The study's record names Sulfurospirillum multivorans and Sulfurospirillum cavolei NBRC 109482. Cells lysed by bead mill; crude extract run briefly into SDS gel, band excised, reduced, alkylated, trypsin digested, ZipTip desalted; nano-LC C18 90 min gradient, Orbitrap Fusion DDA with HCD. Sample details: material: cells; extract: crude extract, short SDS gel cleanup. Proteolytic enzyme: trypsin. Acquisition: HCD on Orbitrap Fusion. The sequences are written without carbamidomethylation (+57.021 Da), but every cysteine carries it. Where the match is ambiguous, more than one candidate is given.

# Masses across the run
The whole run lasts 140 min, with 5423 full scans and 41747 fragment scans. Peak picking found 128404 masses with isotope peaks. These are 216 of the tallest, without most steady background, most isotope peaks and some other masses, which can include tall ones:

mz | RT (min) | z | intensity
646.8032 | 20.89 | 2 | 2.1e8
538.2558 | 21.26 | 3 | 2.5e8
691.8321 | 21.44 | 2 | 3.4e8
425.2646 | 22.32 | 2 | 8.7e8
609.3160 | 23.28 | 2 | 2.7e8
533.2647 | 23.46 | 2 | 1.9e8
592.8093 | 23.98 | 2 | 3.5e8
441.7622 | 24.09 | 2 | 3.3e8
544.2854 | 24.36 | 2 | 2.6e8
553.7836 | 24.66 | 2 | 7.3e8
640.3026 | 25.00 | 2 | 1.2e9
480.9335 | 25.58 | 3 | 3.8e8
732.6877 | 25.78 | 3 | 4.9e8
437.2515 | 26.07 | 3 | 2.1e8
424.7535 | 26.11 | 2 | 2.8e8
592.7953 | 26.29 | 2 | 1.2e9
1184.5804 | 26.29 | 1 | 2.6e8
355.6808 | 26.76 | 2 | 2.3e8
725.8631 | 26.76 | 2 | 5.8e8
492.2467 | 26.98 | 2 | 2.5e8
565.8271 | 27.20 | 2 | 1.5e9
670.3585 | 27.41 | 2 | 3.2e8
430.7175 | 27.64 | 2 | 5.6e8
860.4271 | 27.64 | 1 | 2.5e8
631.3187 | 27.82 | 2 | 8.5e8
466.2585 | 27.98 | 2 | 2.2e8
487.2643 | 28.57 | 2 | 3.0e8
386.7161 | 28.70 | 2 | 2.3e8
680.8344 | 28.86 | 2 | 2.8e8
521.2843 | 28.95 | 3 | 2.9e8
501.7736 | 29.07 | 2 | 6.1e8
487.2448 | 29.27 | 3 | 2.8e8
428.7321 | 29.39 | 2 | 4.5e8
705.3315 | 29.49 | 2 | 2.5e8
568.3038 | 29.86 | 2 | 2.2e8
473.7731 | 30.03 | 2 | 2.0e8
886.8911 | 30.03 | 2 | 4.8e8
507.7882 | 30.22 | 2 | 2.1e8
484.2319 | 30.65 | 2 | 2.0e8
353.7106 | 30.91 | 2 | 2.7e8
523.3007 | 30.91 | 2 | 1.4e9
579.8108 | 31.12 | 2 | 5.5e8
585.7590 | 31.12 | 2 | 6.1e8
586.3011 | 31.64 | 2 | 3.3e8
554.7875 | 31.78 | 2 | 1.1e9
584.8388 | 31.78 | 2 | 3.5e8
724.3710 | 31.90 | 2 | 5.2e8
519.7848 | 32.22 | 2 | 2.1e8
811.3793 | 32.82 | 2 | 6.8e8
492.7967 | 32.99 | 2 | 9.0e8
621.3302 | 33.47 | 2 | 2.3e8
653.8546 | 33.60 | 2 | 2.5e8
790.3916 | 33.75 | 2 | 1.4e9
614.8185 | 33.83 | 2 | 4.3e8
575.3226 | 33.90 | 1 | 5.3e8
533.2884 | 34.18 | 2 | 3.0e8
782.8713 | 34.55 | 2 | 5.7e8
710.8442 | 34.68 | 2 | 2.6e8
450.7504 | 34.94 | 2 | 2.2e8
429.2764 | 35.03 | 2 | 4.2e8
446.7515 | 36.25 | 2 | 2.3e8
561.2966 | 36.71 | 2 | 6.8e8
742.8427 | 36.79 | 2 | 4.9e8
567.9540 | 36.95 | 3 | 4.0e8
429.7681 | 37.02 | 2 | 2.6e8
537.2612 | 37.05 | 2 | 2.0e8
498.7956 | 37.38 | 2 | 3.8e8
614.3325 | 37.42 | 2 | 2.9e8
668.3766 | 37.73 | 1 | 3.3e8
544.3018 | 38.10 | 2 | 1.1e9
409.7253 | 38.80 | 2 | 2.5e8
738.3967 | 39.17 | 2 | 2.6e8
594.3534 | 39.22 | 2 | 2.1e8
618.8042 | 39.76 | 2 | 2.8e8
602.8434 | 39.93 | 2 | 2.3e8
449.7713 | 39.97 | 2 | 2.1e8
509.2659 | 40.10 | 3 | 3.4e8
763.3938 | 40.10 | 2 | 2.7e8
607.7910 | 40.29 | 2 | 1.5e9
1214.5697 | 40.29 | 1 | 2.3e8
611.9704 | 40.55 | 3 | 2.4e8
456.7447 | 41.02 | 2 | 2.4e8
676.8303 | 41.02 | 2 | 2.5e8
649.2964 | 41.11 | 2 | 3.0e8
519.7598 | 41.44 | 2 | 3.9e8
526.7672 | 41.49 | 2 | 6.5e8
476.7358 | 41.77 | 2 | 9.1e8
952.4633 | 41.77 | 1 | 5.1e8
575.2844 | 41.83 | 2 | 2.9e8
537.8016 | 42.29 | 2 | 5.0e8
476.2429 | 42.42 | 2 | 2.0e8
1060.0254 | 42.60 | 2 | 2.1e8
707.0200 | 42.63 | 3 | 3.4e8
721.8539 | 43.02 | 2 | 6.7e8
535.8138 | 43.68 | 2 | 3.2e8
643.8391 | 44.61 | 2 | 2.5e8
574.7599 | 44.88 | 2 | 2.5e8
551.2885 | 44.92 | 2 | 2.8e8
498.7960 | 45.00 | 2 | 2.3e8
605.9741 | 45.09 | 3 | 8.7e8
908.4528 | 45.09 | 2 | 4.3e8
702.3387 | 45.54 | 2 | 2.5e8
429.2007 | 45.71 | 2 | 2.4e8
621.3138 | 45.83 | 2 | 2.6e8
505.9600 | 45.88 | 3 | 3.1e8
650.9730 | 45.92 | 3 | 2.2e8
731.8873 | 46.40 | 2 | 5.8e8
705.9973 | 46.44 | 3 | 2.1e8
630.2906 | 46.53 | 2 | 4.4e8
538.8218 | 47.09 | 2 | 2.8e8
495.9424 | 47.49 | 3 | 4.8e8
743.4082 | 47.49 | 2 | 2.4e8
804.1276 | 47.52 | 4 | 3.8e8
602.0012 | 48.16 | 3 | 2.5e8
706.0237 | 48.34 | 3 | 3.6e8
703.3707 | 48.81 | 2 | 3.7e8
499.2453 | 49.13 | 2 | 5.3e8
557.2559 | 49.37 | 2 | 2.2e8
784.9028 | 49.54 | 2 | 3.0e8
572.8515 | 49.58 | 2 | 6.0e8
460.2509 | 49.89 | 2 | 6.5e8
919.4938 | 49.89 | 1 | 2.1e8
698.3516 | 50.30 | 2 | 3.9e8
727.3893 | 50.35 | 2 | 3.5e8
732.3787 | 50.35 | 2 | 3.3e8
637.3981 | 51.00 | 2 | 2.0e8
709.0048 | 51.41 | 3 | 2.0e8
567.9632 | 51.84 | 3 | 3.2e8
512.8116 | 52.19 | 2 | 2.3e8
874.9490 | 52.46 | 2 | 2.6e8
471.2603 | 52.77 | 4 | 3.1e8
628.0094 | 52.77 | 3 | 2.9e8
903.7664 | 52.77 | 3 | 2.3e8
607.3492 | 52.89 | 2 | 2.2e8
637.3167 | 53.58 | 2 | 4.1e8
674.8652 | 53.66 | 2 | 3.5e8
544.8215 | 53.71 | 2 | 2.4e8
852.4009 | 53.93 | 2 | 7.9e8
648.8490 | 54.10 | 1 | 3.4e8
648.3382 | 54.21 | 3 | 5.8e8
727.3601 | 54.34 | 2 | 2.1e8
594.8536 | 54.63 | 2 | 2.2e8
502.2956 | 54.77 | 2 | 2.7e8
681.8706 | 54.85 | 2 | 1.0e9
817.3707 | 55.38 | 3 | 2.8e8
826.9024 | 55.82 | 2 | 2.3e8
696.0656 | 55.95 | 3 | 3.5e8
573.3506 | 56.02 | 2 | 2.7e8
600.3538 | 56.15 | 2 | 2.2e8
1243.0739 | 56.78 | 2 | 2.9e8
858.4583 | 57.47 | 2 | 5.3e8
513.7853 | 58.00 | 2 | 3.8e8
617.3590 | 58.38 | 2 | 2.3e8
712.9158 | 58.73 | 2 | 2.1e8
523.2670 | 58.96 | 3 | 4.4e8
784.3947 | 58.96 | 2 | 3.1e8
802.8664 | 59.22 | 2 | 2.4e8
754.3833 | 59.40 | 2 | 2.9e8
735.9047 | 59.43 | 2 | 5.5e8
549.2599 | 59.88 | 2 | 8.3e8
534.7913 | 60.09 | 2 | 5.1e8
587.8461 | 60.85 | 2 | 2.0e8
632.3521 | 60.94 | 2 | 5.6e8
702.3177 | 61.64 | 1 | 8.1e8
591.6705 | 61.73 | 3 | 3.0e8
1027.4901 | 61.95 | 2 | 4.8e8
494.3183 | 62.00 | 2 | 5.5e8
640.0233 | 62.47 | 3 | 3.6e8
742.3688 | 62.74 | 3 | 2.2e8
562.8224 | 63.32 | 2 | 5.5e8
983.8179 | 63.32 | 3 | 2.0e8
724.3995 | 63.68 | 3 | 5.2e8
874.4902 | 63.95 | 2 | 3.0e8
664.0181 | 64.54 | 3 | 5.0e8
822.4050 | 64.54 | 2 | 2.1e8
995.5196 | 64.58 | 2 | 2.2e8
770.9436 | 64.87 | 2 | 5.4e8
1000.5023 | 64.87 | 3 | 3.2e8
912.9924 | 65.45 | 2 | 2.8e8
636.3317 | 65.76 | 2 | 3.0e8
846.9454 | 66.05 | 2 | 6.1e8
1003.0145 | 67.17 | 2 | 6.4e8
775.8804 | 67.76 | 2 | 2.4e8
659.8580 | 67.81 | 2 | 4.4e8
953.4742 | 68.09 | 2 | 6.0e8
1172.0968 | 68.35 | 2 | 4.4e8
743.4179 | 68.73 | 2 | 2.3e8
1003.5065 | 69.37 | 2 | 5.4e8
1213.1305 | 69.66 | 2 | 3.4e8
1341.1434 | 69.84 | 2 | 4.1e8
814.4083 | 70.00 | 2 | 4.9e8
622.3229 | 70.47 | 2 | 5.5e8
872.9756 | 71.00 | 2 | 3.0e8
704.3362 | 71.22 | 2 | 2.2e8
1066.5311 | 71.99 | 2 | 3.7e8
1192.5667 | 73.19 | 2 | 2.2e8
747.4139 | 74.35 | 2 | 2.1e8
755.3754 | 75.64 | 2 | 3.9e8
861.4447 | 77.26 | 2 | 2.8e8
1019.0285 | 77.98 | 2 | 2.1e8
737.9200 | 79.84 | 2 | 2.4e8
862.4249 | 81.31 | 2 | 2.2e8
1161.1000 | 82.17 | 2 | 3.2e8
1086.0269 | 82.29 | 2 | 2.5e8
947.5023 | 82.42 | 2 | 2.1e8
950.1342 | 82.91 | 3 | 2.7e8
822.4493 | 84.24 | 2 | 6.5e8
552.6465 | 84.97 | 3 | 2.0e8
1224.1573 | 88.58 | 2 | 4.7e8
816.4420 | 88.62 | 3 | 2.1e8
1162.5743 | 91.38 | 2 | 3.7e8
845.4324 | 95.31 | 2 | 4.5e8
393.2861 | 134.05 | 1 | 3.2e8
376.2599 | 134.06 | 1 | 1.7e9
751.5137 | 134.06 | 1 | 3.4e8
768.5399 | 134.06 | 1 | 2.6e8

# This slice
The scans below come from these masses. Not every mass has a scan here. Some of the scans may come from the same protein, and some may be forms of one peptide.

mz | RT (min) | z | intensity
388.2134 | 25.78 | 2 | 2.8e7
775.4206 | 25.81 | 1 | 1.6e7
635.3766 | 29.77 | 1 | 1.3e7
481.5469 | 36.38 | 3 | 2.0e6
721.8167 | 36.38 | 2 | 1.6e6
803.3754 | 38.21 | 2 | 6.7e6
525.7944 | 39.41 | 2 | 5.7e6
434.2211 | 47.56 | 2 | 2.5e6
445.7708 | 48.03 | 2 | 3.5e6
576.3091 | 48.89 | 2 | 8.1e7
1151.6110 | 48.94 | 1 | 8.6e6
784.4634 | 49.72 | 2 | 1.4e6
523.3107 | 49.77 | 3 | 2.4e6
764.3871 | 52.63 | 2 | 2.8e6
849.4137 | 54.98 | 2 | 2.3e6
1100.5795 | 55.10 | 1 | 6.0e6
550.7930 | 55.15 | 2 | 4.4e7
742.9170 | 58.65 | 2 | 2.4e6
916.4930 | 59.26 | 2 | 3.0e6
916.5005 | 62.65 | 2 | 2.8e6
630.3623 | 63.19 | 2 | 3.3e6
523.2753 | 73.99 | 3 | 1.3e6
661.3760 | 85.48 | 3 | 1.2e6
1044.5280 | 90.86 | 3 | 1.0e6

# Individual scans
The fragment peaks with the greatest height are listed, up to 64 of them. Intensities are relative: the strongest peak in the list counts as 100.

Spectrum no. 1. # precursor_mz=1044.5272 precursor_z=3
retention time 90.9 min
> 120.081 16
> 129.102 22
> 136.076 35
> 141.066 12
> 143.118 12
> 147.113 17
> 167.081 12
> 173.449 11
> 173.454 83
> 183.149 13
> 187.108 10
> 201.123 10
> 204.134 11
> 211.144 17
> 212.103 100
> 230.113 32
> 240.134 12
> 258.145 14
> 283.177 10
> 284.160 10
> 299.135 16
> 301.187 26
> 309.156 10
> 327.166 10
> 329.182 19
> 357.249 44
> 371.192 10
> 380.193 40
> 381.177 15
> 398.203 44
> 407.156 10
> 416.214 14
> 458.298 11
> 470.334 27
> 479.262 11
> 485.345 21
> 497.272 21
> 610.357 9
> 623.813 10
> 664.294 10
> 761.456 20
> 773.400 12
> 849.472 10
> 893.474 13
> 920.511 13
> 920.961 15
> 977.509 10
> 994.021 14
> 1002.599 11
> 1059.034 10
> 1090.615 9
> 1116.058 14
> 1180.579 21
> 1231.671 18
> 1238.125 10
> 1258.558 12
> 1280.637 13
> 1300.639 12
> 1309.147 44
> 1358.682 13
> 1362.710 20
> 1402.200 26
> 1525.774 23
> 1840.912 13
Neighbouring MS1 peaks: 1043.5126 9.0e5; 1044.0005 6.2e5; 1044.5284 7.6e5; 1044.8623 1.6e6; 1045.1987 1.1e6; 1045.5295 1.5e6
Call: GTAVSVGSIENYISDLYMNDLQFEKPIK
Posterior probability: 70%
Next best: GTAVSVGSIENYISDLYMNDLQFEKPLK 30%
The sequence fits with Ile and with Leu.
Peak labels (first sequence): 147.113: y1 | 357.249: y3 | 485.345: y4 | 761.456: y6 | 1002.599: y8 | 1231.671: y10 | 1362.710: y11 | 1525.774: y12 | 1840.912: y15 | 920.961: y15 2+ | 977.509: y16 2+ | 1059.034: y17 2+ | 1116.058: y18 2+ | 1180.579: y19 2+ | 1280.637: y21 2+ | 1309.147: y22 2+ | 1358.682: y23 2+ | 1402.200: y24 2+ | 230.113: b3 | 329.182: b4 | 416.214: b5 | 129.102: y1-H2O | 1300.639: y22-NH3 2+ | 141.066: b2-H2O | 212.103: b3-H2O | 398.203: b5-H2O | 497.272: b6-H2O | 301.187: a4 | 183.149: int. PI-CO | 187.108: int. VS | 201.123: int. SI | 211.144: int. PI | 240.134: int. EK-H2O | 258.145: int. EK | 407.156: int. ENY | 120.081: imm F | 136.076: imm Y

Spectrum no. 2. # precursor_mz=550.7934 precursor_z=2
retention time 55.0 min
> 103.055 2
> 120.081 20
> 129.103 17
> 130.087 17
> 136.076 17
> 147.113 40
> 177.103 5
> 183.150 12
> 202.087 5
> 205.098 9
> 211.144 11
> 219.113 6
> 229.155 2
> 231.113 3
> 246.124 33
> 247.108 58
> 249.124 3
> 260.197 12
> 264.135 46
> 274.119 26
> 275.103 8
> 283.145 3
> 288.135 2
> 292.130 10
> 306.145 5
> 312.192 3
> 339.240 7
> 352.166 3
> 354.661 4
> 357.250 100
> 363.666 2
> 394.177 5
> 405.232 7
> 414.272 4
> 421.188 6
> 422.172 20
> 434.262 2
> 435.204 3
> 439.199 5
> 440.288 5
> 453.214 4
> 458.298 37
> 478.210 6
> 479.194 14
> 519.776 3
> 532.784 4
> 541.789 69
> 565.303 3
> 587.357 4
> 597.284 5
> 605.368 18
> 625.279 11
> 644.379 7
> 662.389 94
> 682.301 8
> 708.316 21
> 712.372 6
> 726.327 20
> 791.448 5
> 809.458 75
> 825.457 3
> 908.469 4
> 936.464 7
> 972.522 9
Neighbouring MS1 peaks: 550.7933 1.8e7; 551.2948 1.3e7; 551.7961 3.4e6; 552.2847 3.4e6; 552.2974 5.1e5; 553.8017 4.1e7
Call: QYFGFTPLK
Posterior probability: 99%
Peak labels: 147.113: y1 | 260.197: y2 | 357.250: y3 | 458.298: y4 | 605.368: y5 | 662.389: y6 | 809.458: y7 | 405.232: y7 2+ | 972.522: y8 | 292.130: b2 | 439.199: b3 | 129.103: y1-H2O | 130.087: y1-NH3 | 339.240: y3-H2O | 440.288: y4-H2O | 587.357: y5-H2O | 644.379: y6-H2O | 791.448: y7-H2O | 274.119: b2-H2O | 275.103: b2-NH3 | 421.188: b3-H2O | 422.172: b3-NH3 | 478.210: b4-H2O | 479.194: b4-NH3 | 625.279: b5-H2O | 726.327: b6-H2O | 936.464: b8-H2O | 264.135: a2 | 541.789: prec-H2O 2+ | 177.103: int. FG-CO | 183.150: int. PL-CO | 205.098: int. FG | 211.144: int. PL | 231.113: int. FT-H2O | 249.124: int. FT | 288.135: int. GFT-H2O | 306.145: int. GFT | 312.192: int. TPL | 352.166: int. FGF | 453.214: int. FGFT | 120.081: imm F | 136.076: imm Y

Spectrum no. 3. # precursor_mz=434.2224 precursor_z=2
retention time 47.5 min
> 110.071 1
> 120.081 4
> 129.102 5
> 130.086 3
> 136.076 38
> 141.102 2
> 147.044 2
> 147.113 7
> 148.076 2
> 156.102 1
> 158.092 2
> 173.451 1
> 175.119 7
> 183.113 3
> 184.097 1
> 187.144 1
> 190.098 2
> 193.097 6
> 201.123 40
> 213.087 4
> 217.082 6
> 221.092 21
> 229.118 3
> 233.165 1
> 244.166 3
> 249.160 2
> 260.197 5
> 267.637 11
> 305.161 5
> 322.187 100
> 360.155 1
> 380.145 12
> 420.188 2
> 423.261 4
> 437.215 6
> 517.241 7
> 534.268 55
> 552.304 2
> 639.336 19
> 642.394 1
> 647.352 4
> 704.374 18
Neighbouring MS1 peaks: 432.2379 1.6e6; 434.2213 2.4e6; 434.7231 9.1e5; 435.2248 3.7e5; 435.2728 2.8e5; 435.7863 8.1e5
Call: YGIPDFR
Posterior probability: 99%
Peak labels: 175.119: y1 | 322.187: y2 | 437.215: y3 | 534.268: y4 | 267.637: y4 2+ | 647.352: y5 | 704.374: y6 | 221.092: b2 | 158.092: y1-NH3 | 305.161: y2-NH3 | 420.188: y3-NH3 | 517.241: y4-NH3 | 193.097: a2 | 213.087: int. PD | 360.155: int. PDF | 120.081: imm F | 136.076: imm Y

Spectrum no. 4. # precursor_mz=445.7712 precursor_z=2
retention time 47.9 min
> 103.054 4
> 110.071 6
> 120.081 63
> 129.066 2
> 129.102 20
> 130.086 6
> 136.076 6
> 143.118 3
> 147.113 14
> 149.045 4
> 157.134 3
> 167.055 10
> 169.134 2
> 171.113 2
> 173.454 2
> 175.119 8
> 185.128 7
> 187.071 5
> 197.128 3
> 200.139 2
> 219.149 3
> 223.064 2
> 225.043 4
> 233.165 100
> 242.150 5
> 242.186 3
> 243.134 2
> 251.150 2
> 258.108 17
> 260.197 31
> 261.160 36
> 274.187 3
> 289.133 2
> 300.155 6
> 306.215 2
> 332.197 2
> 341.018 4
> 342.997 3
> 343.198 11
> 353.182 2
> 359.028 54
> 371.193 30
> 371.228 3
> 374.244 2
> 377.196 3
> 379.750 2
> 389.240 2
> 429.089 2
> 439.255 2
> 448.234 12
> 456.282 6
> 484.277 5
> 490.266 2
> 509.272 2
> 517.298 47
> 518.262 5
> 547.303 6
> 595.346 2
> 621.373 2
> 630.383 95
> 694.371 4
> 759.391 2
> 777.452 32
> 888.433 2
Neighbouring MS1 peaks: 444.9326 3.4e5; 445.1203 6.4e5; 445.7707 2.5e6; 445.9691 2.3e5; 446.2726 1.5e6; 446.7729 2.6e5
Call: LFLAGEIK
Posterior probability: 99%
Peak labels: 147.113: y1 | 260.197: y2 | 389.240: y3 | 517.298: y5 | 630.383: y6 | 777.452: y7 | 261.160: b2 | 374.244: b3 | 129.102: y1-H2O | 130.086: y1-NH3 | 242.186: y2-H2O | 371.228: y3-H2O | 233.165: a2 | 129.066: int. AG | 157.134: int. LA-CO | 185.128: int. LA | 187.071: int. GE | 242.150: int. LAG | 243.134: int. EI | 258.108: int. AGE | 300.155: int. GEI | 332.197: int. FLA | 371.193: int. LAGE | 120.081: imm F

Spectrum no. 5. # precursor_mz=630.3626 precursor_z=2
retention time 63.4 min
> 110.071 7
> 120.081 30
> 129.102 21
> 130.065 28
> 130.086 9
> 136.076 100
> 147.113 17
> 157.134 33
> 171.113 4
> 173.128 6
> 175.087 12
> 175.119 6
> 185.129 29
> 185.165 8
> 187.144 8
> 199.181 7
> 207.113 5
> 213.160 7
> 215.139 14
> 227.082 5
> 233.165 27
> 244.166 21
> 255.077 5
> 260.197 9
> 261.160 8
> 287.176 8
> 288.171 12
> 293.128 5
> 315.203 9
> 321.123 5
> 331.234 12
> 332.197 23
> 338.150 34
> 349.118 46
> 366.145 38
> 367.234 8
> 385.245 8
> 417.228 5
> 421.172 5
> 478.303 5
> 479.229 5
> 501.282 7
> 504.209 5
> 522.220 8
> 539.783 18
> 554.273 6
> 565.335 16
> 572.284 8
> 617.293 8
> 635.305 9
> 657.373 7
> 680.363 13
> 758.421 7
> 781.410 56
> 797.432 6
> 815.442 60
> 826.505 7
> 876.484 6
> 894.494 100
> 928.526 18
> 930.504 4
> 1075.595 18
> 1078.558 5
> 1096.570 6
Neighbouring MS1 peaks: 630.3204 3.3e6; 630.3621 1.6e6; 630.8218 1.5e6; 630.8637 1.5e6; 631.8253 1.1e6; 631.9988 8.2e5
Call: AIFIGTGVWAPK
Posterior probability: 99%
Peak labels: 147.113: y1 | 244.166: y2 | 315.203: y3 | 501.282: y4 | 657.373: y6 | 758.421: y7 | 815.442: y8 | 928.526: y9 | 1075.595: y10 | 185.129: b2 | 332.197: b3 | 129.102: y1-H2O | 130.086: y1-NH3 | 797.432: y8-H2O | 157.134: a2 | 120.081: imm F

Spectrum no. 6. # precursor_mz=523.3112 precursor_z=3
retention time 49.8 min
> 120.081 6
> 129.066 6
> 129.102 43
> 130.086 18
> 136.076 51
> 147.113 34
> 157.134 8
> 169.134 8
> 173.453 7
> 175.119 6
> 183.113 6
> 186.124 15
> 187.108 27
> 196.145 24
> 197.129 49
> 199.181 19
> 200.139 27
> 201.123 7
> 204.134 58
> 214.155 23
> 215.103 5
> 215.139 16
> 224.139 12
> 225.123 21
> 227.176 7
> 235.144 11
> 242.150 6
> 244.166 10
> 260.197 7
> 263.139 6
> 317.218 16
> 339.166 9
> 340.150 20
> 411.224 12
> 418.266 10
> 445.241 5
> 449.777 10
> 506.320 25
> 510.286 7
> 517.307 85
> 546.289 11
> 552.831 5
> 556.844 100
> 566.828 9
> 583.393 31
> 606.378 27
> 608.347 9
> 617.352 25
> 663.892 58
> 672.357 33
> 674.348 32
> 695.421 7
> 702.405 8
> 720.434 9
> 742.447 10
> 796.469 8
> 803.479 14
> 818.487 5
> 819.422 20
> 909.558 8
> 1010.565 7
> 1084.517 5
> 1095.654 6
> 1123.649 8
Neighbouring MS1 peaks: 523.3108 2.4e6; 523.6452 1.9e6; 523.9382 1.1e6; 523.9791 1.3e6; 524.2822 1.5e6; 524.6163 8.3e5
Call: QLDVTIRPNITIGK
Posterior probability: 99%
Peak labels: 147.113: y1 | 204.134: y2 | 317.218: y3 | 418.266: y4 | 742.447: y7 | 449.777: y8 2+ | 506.320: y9 2+ | 556.844: y10 2+ | 606.378: y11 2+ | 663.892: y12 2+ | 720.434: y13 2+ | 242.150: b2 | 129.102: y1-H2O | 130.086: y1-NH3 | 186.124: y2-H2O | 187.108: y2-NH3 | 201.123: y4-NH3 2+ | 1095.654: y10-NH3 | 224.139: b2-H2O | 225.123: b2-NH3 | 339.166: b3-H2O | 340.150: b3-NH3 | 510.286: b9-H2O 2+ | 566.828: b10-H2O 2+ | 617.352: b11-H2O 2+ | 702.405: b13-H2O 2+ | 214.155: a2 | 517.307: prec-H2O 3+ | 197.129: int. TI-H2O | 215.103: int. DV | 215.139: int. TI

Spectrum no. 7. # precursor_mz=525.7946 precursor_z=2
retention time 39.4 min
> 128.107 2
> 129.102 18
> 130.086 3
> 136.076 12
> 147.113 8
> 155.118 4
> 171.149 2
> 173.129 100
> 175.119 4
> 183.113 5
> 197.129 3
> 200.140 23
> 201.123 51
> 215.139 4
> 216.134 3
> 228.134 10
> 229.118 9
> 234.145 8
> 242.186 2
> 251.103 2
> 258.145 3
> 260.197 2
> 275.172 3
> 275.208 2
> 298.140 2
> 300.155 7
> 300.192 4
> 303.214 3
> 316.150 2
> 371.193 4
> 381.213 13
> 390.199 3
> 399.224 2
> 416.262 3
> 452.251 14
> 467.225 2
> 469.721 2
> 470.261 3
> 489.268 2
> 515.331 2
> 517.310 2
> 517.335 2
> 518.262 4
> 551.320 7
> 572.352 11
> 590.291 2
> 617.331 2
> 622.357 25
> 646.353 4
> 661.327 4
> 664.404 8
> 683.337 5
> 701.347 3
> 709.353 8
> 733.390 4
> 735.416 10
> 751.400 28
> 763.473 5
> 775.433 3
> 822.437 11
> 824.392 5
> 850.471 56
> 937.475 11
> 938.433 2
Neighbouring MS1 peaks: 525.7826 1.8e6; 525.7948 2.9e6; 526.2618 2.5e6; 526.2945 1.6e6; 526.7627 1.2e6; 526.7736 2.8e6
Call: TVVEAVAFSK
Posterior probability: 99%
Peak labels: 147.113: y1 | 234.145: y2 | 381.213: y3 | 452.251: y4 | 551.320: y5 | 622.357: y6 | 751.400: y7 | 850.471: y8 | 201.123: b2 | 300.192: b3 | 129.102: y1-H2O | 130.086: y1-NH3 | 216.134: y2-H2O | 733.390: y7-H2O | 183.113: b2-H2O | 173.129: a2 | 229.118: int. VE | 300.155: int. VEA | 371.193: int. EAVA | 399.224: int. VVEA
Likely interfering peptide: NIIGYVDQK (2+, m/z 525.28): 228.134: b2 | 275.172: y2 | 390.199: y3 | 489.268: y4 | 709.353: y6 | 822.437: y7

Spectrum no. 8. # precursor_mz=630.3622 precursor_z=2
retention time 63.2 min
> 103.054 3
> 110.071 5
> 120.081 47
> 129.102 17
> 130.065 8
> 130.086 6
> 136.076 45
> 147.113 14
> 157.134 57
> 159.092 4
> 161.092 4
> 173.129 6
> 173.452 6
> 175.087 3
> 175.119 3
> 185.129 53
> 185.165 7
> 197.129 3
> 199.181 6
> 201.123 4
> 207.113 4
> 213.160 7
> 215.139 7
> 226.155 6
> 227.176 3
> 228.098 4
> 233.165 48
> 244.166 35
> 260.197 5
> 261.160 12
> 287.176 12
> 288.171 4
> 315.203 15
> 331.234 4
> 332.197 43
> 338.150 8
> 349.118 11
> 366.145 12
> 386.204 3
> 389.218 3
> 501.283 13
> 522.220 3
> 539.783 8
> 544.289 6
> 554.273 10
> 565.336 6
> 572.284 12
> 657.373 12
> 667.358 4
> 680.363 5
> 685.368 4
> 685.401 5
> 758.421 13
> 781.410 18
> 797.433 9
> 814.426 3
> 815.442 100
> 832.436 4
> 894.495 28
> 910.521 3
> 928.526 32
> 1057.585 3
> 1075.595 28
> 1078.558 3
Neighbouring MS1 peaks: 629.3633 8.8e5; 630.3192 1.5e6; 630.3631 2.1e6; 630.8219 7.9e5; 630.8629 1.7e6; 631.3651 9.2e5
The same precursor as scan 5 and at about the same time. Shared peaks include scan 5's y2, y3, y4, y6, y7, y8, y9 and y10.
Call: AIFIGTGVWAPK
Posterior probability: 99%
Peak labels: 147.113: y1 | 244.166: y2 | 315.203: y3 | 501.283: y4 | 657.373: y6 | 758.421: y7 | 815.442: y8 | 928.526: y9 | 1075.595: y10 | 185.129: b2 | 332.197: b3 | 129.102: y1-H2O | 130.086: y1-NH3 | 226.155: y2-H2O | 797.433: y8-H2O | 910.521: y9-H2O | 1057.585: y10-H2O | 157.134: a2 | 233.165: int. IF-CO | 261.160: int. IF | 120.081: imm F | 159.092: imm W

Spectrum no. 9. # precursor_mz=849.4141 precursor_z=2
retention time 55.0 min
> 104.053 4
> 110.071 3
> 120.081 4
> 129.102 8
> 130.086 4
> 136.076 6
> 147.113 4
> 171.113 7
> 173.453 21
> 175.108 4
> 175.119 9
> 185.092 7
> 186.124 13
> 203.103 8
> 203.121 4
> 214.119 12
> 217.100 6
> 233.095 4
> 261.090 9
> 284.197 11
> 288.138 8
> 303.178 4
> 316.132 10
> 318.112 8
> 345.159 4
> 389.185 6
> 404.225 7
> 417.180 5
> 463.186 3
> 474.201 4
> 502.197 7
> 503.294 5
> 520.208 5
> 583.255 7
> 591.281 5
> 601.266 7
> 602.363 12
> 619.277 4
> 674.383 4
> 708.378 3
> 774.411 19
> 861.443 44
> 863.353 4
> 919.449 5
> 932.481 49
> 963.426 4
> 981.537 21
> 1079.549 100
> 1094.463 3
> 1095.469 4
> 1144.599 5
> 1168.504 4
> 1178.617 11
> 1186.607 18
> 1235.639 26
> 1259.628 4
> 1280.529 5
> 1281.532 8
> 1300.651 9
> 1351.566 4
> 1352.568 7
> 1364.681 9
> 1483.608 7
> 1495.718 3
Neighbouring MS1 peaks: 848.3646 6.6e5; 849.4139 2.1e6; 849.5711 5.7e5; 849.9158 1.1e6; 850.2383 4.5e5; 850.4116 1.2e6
Call: TTMEGVFASGDVVTGAR
Posterior probability: 99%
Peak labels: 175.119: y1 | 303.178: y3 | 404.225: y4 | 503.294: y5 | 602.363: y6 | 774.411: y8 | 861.443: y9 | 932.481: y10 | 1079.549: y11 | 1178.617: y12 | 1235.639: y13 | 1364.681: y14 | 1495.718: y15 | 203.103: b2 | 463.186: b4 | 520.208: b5 | 619.277: b6 | 185.092: b2-H2O | 316.132: b3-H2O | 502.197: b5-H2O | 601.266: b6-H2O | 963.426: b10-H2O | 175.108: a2 | 591.281: a6 | 233.095: int. TM | 261.090: int. ME | 318.112: int. MEG | 417.180: int. MEGV | 104.053: imm M | 120.081: imm F
Likely interfering peptide: AVLINPAVNASETLER (2+, m/z 848.97): 171.113: b2 | 284.197: b3 | 919.449: y8 | 1186.607: y11 | 1300.651: y12

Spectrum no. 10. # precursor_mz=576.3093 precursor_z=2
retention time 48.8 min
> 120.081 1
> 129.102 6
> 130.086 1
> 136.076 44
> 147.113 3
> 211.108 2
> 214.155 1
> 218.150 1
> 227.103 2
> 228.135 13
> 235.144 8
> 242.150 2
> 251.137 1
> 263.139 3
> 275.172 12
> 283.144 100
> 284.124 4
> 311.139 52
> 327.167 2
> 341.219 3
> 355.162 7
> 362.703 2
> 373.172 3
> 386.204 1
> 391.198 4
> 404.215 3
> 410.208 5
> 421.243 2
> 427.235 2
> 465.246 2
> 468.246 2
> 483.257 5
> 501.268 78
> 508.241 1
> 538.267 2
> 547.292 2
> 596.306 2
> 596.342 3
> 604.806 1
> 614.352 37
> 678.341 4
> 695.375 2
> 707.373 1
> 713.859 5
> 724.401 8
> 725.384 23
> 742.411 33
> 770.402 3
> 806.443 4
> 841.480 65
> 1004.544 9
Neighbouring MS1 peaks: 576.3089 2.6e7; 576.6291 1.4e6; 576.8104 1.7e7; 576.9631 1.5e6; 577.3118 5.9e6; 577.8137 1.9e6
Call: FYVQLPEGAK
Posterior probability: 99%
Peak labels: 147.113: y1 | 218.150: y2 | 275.172: y3 | 404.215: y4 | 501.268: y5 | 251.137: y5 2+ | 614.352: y6 | 742.411: y7 | 841.480: y8 | 421.243: y8 2+ | 1004.544: y9 | 311.139: b2 | 410.208: b3 | 538.267: b4 | 129.102: y1-H2O | 130.086: y1-NH3 | 386.204: y4-H2O | 483.257: y5-H2O | 596.342: y6-H2O | 724.401: y7-H2O | 725.384: y7-NH3 | 362.703: y7-H2O 2+ | 283.144: a2 | 214.155: int. QL-CO | 227.103: int. PE | 228.135: int. VQ | 235.144: int. YV-CO | 242.150: int. QL | 263.139: int. YV | 284.124: int. PEG | 341.219: int. VQL | 355.162: int. PEGA | 391.198: int. YVQ | 468.246: int. QLPE | 120.081: imm F | 136.076: imm Y

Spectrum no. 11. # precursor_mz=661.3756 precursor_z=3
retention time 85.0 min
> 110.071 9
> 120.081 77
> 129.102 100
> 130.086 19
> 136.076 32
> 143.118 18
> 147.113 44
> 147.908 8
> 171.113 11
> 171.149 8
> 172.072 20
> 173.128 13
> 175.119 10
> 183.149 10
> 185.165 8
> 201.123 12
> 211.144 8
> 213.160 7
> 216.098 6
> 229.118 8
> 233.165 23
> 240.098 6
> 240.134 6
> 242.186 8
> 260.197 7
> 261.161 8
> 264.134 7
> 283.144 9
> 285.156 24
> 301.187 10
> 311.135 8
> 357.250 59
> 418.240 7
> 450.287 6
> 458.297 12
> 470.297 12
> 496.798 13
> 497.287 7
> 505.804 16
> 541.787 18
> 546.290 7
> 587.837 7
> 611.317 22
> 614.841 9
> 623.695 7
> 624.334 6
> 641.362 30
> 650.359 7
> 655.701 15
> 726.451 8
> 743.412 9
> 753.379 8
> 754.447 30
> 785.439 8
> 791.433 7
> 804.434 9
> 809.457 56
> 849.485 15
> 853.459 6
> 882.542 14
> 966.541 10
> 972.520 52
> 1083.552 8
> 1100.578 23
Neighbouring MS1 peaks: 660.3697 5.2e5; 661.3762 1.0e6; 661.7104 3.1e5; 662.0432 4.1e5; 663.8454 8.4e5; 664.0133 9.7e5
Compared with scan 2, the neutral mass is about 881.53 Da heavier. Shared peaks include that scan's y1, y2, y3, y4, y7 and y8.
Call: NGLKEVLKQYFGFTPLK
Posterior probability: 99%
Peak labels: 147.113: y1 | 260.197: y2 | 357.250: y3 | 458.297: y4 | 809.457: y7 | 972.520: y8 | 1100.578: y9 | 614.841: y10 2+ | 785.439: y13 2+ | 849.485: y14 2+ | 172.072: b2 | 285.156: b3 | 641.362: b6 | 754.447: b7 | 882.542: b8 | 505.804: b9 2+ | 129.102: y1-H2O | 130.086: y1-NH3 | 242.186: y2-H2O | 1083.552: y9-NH3 | 541.787: y9-H2O 2+ | 624.334: b6-NH3 | 496.798: b9-H2O 2+ | 497.287: b9-NH3 2+ | 804.434: b14-H2O 2+ | 853.459: b15-NH3 2+ | 726.451: a7 | 655.701: prec-NH3 3+ | 143.118: int. GL-CO | 171.113: int. GL | 183.149: int. PL-CO | 185.165: int. VL-CO | 201.123: int. EV-CO | 211.144: int. PL | 213.160: int. VL | 229.118: int. EV | 470.297: int. LKEV | 120.081: imm F | 136.076: imm Y

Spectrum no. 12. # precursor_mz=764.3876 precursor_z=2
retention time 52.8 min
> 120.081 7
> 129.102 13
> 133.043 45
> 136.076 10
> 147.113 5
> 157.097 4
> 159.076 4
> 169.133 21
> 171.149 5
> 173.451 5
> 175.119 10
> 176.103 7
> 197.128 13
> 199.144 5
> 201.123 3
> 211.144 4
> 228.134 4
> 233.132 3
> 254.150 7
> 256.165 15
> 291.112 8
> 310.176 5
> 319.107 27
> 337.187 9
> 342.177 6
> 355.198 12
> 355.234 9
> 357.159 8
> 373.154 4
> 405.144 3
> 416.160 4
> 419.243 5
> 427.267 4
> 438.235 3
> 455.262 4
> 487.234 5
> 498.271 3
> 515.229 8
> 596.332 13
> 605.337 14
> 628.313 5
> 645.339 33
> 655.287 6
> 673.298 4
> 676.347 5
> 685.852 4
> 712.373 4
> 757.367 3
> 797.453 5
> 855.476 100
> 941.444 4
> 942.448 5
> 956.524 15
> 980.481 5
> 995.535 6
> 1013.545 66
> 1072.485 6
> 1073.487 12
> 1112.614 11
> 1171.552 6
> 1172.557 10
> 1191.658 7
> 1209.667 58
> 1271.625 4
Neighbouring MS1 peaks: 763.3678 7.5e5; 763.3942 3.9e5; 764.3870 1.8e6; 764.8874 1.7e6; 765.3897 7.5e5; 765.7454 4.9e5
Call: TGCPVGTPIPEMIR
Posterior probability: 99%
Peak labels: 175.119: y1 | 419.243: y3 | 645.339: y5 | 855.476: y7 | 956.524: y8 | 1013.545: y9 | 1112.614: y10 | 1209.667: y11 | 605.337: y11 2+ | 159.076: b2 | 319.107: b3 | 416.160: b4 | 515.229: b5 | 673.298: b7 | 980.481: b10 | 628.313: y5-NH3 | 995.535: y9-H2O | 498.271: y9-H2O 2+ | 1191.658: y11-H2O | 596.332: y11-H2O 2+ | 676.347: y12-H2O 2+ | 655.287: b7-H2O | 291.112: a3 | 487.234: a5 | 129.102: int. VG-CO | 157.097: int. VG | 169.133: int. PV-CO | 197.128: int. PV | 211.144: int. PI | 254.150: int. PVG | 355.198: int. PVGT | 357.159: int. CPV | 133.043: imm C(cam)

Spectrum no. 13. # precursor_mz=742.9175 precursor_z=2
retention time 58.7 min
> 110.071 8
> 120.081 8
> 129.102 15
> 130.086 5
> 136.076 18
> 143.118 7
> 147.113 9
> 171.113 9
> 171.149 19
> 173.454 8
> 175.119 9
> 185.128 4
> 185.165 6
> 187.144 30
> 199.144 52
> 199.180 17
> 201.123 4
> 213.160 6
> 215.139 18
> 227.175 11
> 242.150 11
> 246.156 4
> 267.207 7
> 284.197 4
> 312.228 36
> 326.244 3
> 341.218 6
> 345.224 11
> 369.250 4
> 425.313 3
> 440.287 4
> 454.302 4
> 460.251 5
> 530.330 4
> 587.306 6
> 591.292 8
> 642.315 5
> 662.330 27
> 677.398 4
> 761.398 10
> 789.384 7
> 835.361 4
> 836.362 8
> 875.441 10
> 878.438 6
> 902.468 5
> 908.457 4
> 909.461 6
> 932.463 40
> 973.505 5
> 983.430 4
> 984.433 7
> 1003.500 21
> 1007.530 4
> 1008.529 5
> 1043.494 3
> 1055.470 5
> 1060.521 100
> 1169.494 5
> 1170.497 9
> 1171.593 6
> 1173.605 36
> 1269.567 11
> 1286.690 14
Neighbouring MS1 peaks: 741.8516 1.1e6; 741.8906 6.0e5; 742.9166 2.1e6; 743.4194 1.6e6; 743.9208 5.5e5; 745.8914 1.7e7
Call: VVILGAGNVAMDVAR
Posterior probability: 99%
Peak labels: 175.119: y1 | 246.156: y2 | 345.224: y3 | 460.251: y4 | 591.292: y5 | 662.330: y6 | 761.398: y7 | 875.441: y8 | 932.463: y9 | 1003.500: y10 | 1060.521: y11 | 1173.605: y12 | 587.306: y12 2+ | 1286.690: y13 | 199.144: b2 | 312.228: b3 | 425.313: b4 | 1043.494: y11-NH3 | 171.149: a2 | 143.118: int. LG-CO | 171.113: int. LG | 185.165: int. VI-CO | 199.180: int. IL-CO | 213.160: int. VI | 227.175: int. IL | 242.150: int. LGA | 284.197: int. ILG | 326.244: int. VIL

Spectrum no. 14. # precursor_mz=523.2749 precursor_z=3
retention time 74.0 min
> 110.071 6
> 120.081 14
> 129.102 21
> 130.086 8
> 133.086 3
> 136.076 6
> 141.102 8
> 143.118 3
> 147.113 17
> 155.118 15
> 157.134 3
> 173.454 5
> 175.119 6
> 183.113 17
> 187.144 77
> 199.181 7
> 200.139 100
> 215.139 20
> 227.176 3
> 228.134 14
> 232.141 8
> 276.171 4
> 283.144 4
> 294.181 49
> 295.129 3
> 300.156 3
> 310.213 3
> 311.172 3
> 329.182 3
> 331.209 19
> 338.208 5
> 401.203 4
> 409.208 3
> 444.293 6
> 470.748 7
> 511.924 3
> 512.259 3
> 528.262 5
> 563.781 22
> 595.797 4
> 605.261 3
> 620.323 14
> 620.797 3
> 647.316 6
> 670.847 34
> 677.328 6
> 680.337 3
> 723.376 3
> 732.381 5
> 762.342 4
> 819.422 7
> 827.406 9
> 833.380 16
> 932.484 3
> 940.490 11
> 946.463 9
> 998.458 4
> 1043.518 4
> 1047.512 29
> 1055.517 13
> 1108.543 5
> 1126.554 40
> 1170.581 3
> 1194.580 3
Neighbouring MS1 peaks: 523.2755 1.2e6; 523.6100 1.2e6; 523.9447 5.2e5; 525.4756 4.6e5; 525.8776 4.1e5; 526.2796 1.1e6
Call: NITIADLFRDDFK
Posterior probability: 99%
Peak labels: 147.113: y1 | 294.181: y2 | 409.208: y3 | 680.337: y5 | 827.406: y6 | 940.490: y7 | 470.748: y7 2+ | 1055.517: y8 | 528.262: y8 2+ | 1126.554: y9 | 563.781: y9 2+ | 620.323: y10 2+ | 670.847: y11 2+ | 228.134: b2 | 329.182: b3 | 129.102: y1-H2O | 130.086: y1-NH3 | 276.171: y2-H2O | 1108.543: y9-H2O | 311.172: b3-H2O | 200.139: a2 | 187.144: int. IT-CO | 215.139: int. IT | 300.156: int. IAD | 401.203: int. TIAD | 120.081: imm F

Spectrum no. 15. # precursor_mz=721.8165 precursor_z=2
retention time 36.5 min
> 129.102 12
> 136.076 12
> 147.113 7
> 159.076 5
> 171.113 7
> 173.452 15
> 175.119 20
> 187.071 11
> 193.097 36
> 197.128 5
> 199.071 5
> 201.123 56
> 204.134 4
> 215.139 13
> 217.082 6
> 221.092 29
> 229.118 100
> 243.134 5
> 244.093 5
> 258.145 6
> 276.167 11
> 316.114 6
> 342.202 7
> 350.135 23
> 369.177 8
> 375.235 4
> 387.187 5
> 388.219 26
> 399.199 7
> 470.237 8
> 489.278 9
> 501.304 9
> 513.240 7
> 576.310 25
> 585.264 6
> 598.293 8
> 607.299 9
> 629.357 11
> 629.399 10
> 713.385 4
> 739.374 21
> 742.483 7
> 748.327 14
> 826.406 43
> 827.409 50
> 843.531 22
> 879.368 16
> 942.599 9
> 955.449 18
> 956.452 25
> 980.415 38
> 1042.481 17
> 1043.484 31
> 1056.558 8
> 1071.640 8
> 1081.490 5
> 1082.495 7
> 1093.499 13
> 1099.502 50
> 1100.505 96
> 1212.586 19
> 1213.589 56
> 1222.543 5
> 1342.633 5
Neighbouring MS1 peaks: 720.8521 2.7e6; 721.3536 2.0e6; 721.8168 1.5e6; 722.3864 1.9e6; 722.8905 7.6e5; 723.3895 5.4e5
Call: GYEITMYDAHDK
Posterior probability: 99%
Peak labels: 147.113: y1 | 399.199: y3 | 470.237: y4 | 585.264: y5 | 748.327: y6 | 879.368: y7 | 980.415: y8 | 1093.499: y9 | 1222.543: y10 | 221.092: b2 | 350.135: b3 | 129.102: y1-H2O | 193.097: a2 | 136.076: imm Y
Likely interfering peptide: VELGSESYSNVTR (2+, m/z 720.85): 175.119: y1 | 229.118: b2 | 276.167: y2 | 342.202: b3 | 375.235: y3 | 489.278: y4 | 576.310: y5 | 739.374: y6 | 826.406: y7 | 955.449: y8 | 1042.481: y9 | 1099.502: y10 | 1212.586: y11

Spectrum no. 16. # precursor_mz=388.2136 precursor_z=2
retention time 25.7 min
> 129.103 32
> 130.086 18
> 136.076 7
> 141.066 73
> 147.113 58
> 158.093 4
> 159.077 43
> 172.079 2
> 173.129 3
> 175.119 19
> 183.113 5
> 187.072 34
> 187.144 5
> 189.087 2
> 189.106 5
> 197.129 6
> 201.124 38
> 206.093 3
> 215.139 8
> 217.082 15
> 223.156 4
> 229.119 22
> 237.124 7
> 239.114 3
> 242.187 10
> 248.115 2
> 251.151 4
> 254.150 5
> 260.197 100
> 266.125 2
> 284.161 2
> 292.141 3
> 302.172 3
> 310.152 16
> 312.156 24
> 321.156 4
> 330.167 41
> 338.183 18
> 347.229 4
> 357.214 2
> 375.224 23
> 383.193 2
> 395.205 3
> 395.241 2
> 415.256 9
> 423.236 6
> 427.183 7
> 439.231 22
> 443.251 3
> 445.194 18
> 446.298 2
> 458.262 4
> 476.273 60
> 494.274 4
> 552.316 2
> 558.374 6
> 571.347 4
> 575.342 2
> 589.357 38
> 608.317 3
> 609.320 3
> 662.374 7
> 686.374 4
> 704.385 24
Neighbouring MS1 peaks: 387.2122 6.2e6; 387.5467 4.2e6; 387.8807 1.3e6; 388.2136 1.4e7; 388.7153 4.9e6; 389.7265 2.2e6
Call: ADITDIK
Posterior probability: 99%
Peak labels: 147.113: y1 | 260.197: y2 | 375.224: y3 | 476.273: y4 | 589.357: y5 | 704.385: y6 | 187.072: b2 | 129.103: y1-H2O | 130.086: y1-NH3 | 242.187: y2-H2O | 357.214: y3-H2O | 458.262: y4-H2O | 571.347: y5-H2O | 686.374: y6-H2O | 383.193: b4-H2O | 159.077: a2 | 187.144: int. IT-CO | 189.087: int. TD-CO | 197.129: int. IT-H2O | 201.124: int. DI-CO | 215.139: int. IT | 217.082: int. TD | 229.119: int. DI | 312.156: int. DIT-H2O | 330.167: int. DIT | 443.251: int. ITDI | 445.194: int. DITD

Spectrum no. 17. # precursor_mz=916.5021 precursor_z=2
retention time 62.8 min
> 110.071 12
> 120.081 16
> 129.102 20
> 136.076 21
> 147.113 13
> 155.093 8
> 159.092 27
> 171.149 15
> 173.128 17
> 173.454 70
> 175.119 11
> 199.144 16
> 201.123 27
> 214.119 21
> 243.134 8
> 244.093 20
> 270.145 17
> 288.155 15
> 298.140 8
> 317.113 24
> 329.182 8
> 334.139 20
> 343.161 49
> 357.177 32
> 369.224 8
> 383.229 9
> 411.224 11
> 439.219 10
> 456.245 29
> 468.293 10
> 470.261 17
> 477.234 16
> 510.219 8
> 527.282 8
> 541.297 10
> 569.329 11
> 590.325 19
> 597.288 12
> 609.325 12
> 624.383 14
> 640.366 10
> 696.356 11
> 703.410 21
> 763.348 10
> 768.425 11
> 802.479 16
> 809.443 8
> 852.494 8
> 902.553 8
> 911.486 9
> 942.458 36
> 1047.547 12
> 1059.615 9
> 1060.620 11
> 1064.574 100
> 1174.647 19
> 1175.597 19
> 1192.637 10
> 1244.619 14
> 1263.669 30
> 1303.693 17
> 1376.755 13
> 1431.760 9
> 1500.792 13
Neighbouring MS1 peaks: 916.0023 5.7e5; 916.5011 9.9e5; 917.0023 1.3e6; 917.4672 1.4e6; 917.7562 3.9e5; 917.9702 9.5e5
Call: SLSLQEN(deam)GTVVIQTSVR
Posterior probability: 90%
Peak labels: 175.119: y1 | 590.325: y5 | 703.410: y6 | 802.479: y7 | 1059.615: y10 | 1174.647: y11 | 1303.693: y12 | 201.123: b2 | 288.155: b3 | 270.145: b3-H2O | 383.229: b4-H2O | 173.128: a2 | 1060.620: y10 M+1

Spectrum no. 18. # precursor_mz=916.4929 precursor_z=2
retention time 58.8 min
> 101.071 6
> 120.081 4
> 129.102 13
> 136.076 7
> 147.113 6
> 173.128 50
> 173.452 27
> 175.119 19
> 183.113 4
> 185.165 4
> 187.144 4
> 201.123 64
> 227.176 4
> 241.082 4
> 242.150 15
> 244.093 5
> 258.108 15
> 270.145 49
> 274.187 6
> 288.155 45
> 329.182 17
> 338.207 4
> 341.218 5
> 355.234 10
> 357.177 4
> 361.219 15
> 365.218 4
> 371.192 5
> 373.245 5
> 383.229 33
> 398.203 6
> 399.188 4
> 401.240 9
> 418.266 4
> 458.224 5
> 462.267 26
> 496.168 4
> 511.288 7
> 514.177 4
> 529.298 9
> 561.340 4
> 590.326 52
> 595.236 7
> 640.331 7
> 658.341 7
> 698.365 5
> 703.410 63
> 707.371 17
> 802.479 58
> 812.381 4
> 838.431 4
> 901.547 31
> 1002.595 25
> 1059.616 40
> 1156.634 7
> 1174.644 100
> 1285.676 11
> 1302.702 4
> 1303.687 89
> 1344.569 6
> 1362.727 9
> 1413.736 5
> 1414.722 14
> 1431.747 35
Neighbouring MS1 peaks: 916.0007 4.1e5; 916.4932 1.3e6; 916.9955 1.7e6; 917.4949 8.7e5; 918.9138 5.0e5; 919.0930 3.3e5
Same precursor as scan 17, but 4 min earlier. Recurring here: that scan's b3, y1, y5, y6, y7, y10, y11 and y12.
Call: SLSLQEN(deam)GTVVIQTSVR
Posterior probability: 99%
Peak labels: 175.119: y1 | 274.187: y2 | 361.219: y3 | 462.267: y4 | 590.326: y5 | 703.410: y6 | 802.479: y7 | 901.547: y8 | 1002.595: y9 | 1059.616: y10 | 1174.644: y11 | 1303.687: y12 | 1431.747: y13 | 201.123: b2 | 288.155: b3 | 401.240: b4 | 529.298: b5 | 658.341: b6 | 1156.634: y11-H2O | 1285.676: y12-H2O | 1413.736: y13-H2O | 1414.722: y13-NH3 | 707.371: y13-H2O 2+ | 183.113: b2-H2O | 270.145: b3-H2O | 383.229: b4-H2O | 511.288: b5-H2O | 640.331: b6-H2O | 812.381: b8-H2O | 173.128: a2 | 373.245: a4 | 242.150: int. LQ | 258.108: int. QE | 329.182: int. SLQ | 341.218: int. VIQ | 371.192: int. LQE | 458.224: int. SLQE | 101.071: imm Q

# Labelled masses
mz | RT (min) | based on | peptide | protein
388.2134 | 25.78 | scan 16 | ADITDIK | rplW
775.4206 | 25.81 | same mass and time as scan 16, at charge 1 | ADITDIK | rplW
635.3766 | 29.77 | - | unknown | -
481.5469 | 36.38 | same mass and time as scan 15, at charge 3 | GYEITMYDAHDK | NADPH-dependent glutamate synthase subunit beta-like oxidoreductase (A0AA86ALA1)
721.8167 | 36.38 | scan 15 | GYEITMYDAHDK | NADPH-dependent glutamate synthase subunit beta-like oxidoreductase (A0AA86ALA1)
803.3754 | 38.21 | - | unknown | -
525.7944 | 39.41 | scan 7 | TVVEAVAFSK | NADPH-dependent glutamate synthase subunit beta-like oxidoreductase (A0AA86ALA1)
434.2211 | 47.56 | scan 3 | YGIPDFR | NADPH-dependent glutamate synthase subunit beta-like oxidoreductase (A0AA86ALA1)
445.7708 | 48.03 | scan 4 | LFLAGEIK | NADPH-dependent glutamate synthase subunit beta-like oxidoreductase (A0AA86ALA1)
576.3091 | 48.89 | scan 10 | FYVQLPEGAK | rplW
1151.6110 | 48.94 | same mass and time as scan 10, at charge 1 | FYVQLPEGAK | rplW
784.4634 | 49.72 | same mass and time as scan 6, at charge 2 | QLDVTIRPNITIGK | NADPH-dependent glutamate synthase subunit beta-like oxidoreductase (A0AA86ALA1)
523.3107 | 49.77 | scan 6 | QLDVTIRPNITIGK | NADPH-dependent glutamate synthase subunit beta-like oxidoreductase (A0AA86ALA1)
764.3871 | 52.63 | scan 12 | TGCPVGTPIPEMIR | NADPH-dependent glutamate synthase subunit beta-like oxidoreductase (A0AA86ALA1)
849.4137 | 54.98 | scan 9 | TTMEGVFASGDVVTGAR | NADPH-dependent glutamate synthase subunit beta-like oxidoreductase (A0AA86ALA1)
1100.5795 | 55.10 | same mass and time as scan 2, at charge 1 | QYFGFTPLK | rplW
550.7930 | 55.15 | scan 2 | QYFGFTPLK | rplW
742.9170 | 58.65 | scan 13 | VVILGAGNVAMDVAR | NADPH-dependent glutamate synthase subunit beta-like oxidoreductase (A0AA86ALA1)
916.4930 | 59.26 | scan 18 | SLSLQEN(deam)GTVVIQTSVR | rplW
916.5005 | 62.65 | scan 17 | SLSLQEN(deam)GTVVIQTSVR | rplW
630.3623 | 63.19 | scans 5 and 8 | AIFIGTGVWAPK | NADPH-dependent glutamate synthase subunit beta-like oxidoreductase (A0AA86ALA1)
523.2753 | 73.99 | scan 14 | NITIADLFRDDFK | NADPH-dependent glutamate synthase subunit beta-like oxidoreductase (A0AA86ALA1)
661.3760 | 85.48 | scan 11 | NGLKEVLKQYFGFTPLK | rplW
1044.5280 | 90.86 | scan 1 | GTAVSVGSIENYISDLYMNDLQFEKPIK (I or L uncertain) | NADPH-dependent glutamate synthase subunit beta-like oxidoreductase (A0AA86ALA1)

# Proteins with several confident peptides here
- Scans 1, 3, 4, 5, 6, 7, 8, 9, 12, 13, 14 and 15: 11 peptides of NADPH-dependent glutamate synthase subunit beta-like oxidoreductase (SMUL_1647, A0AA86ALA1). These scans cover residues 22-43, 79-106, 131-142, 149-155, 170-208, 239-253 and 359-385 of its 398 residues.
- Scans 2, 10, 11, 16, 17 and 18: 5 peptides of Large ribosomal subunit protein uL23 (rplW, A0AA86AQI2). These scans cover residues 2-8, 16-32, 36-52 and 78-87 of its 93 residues.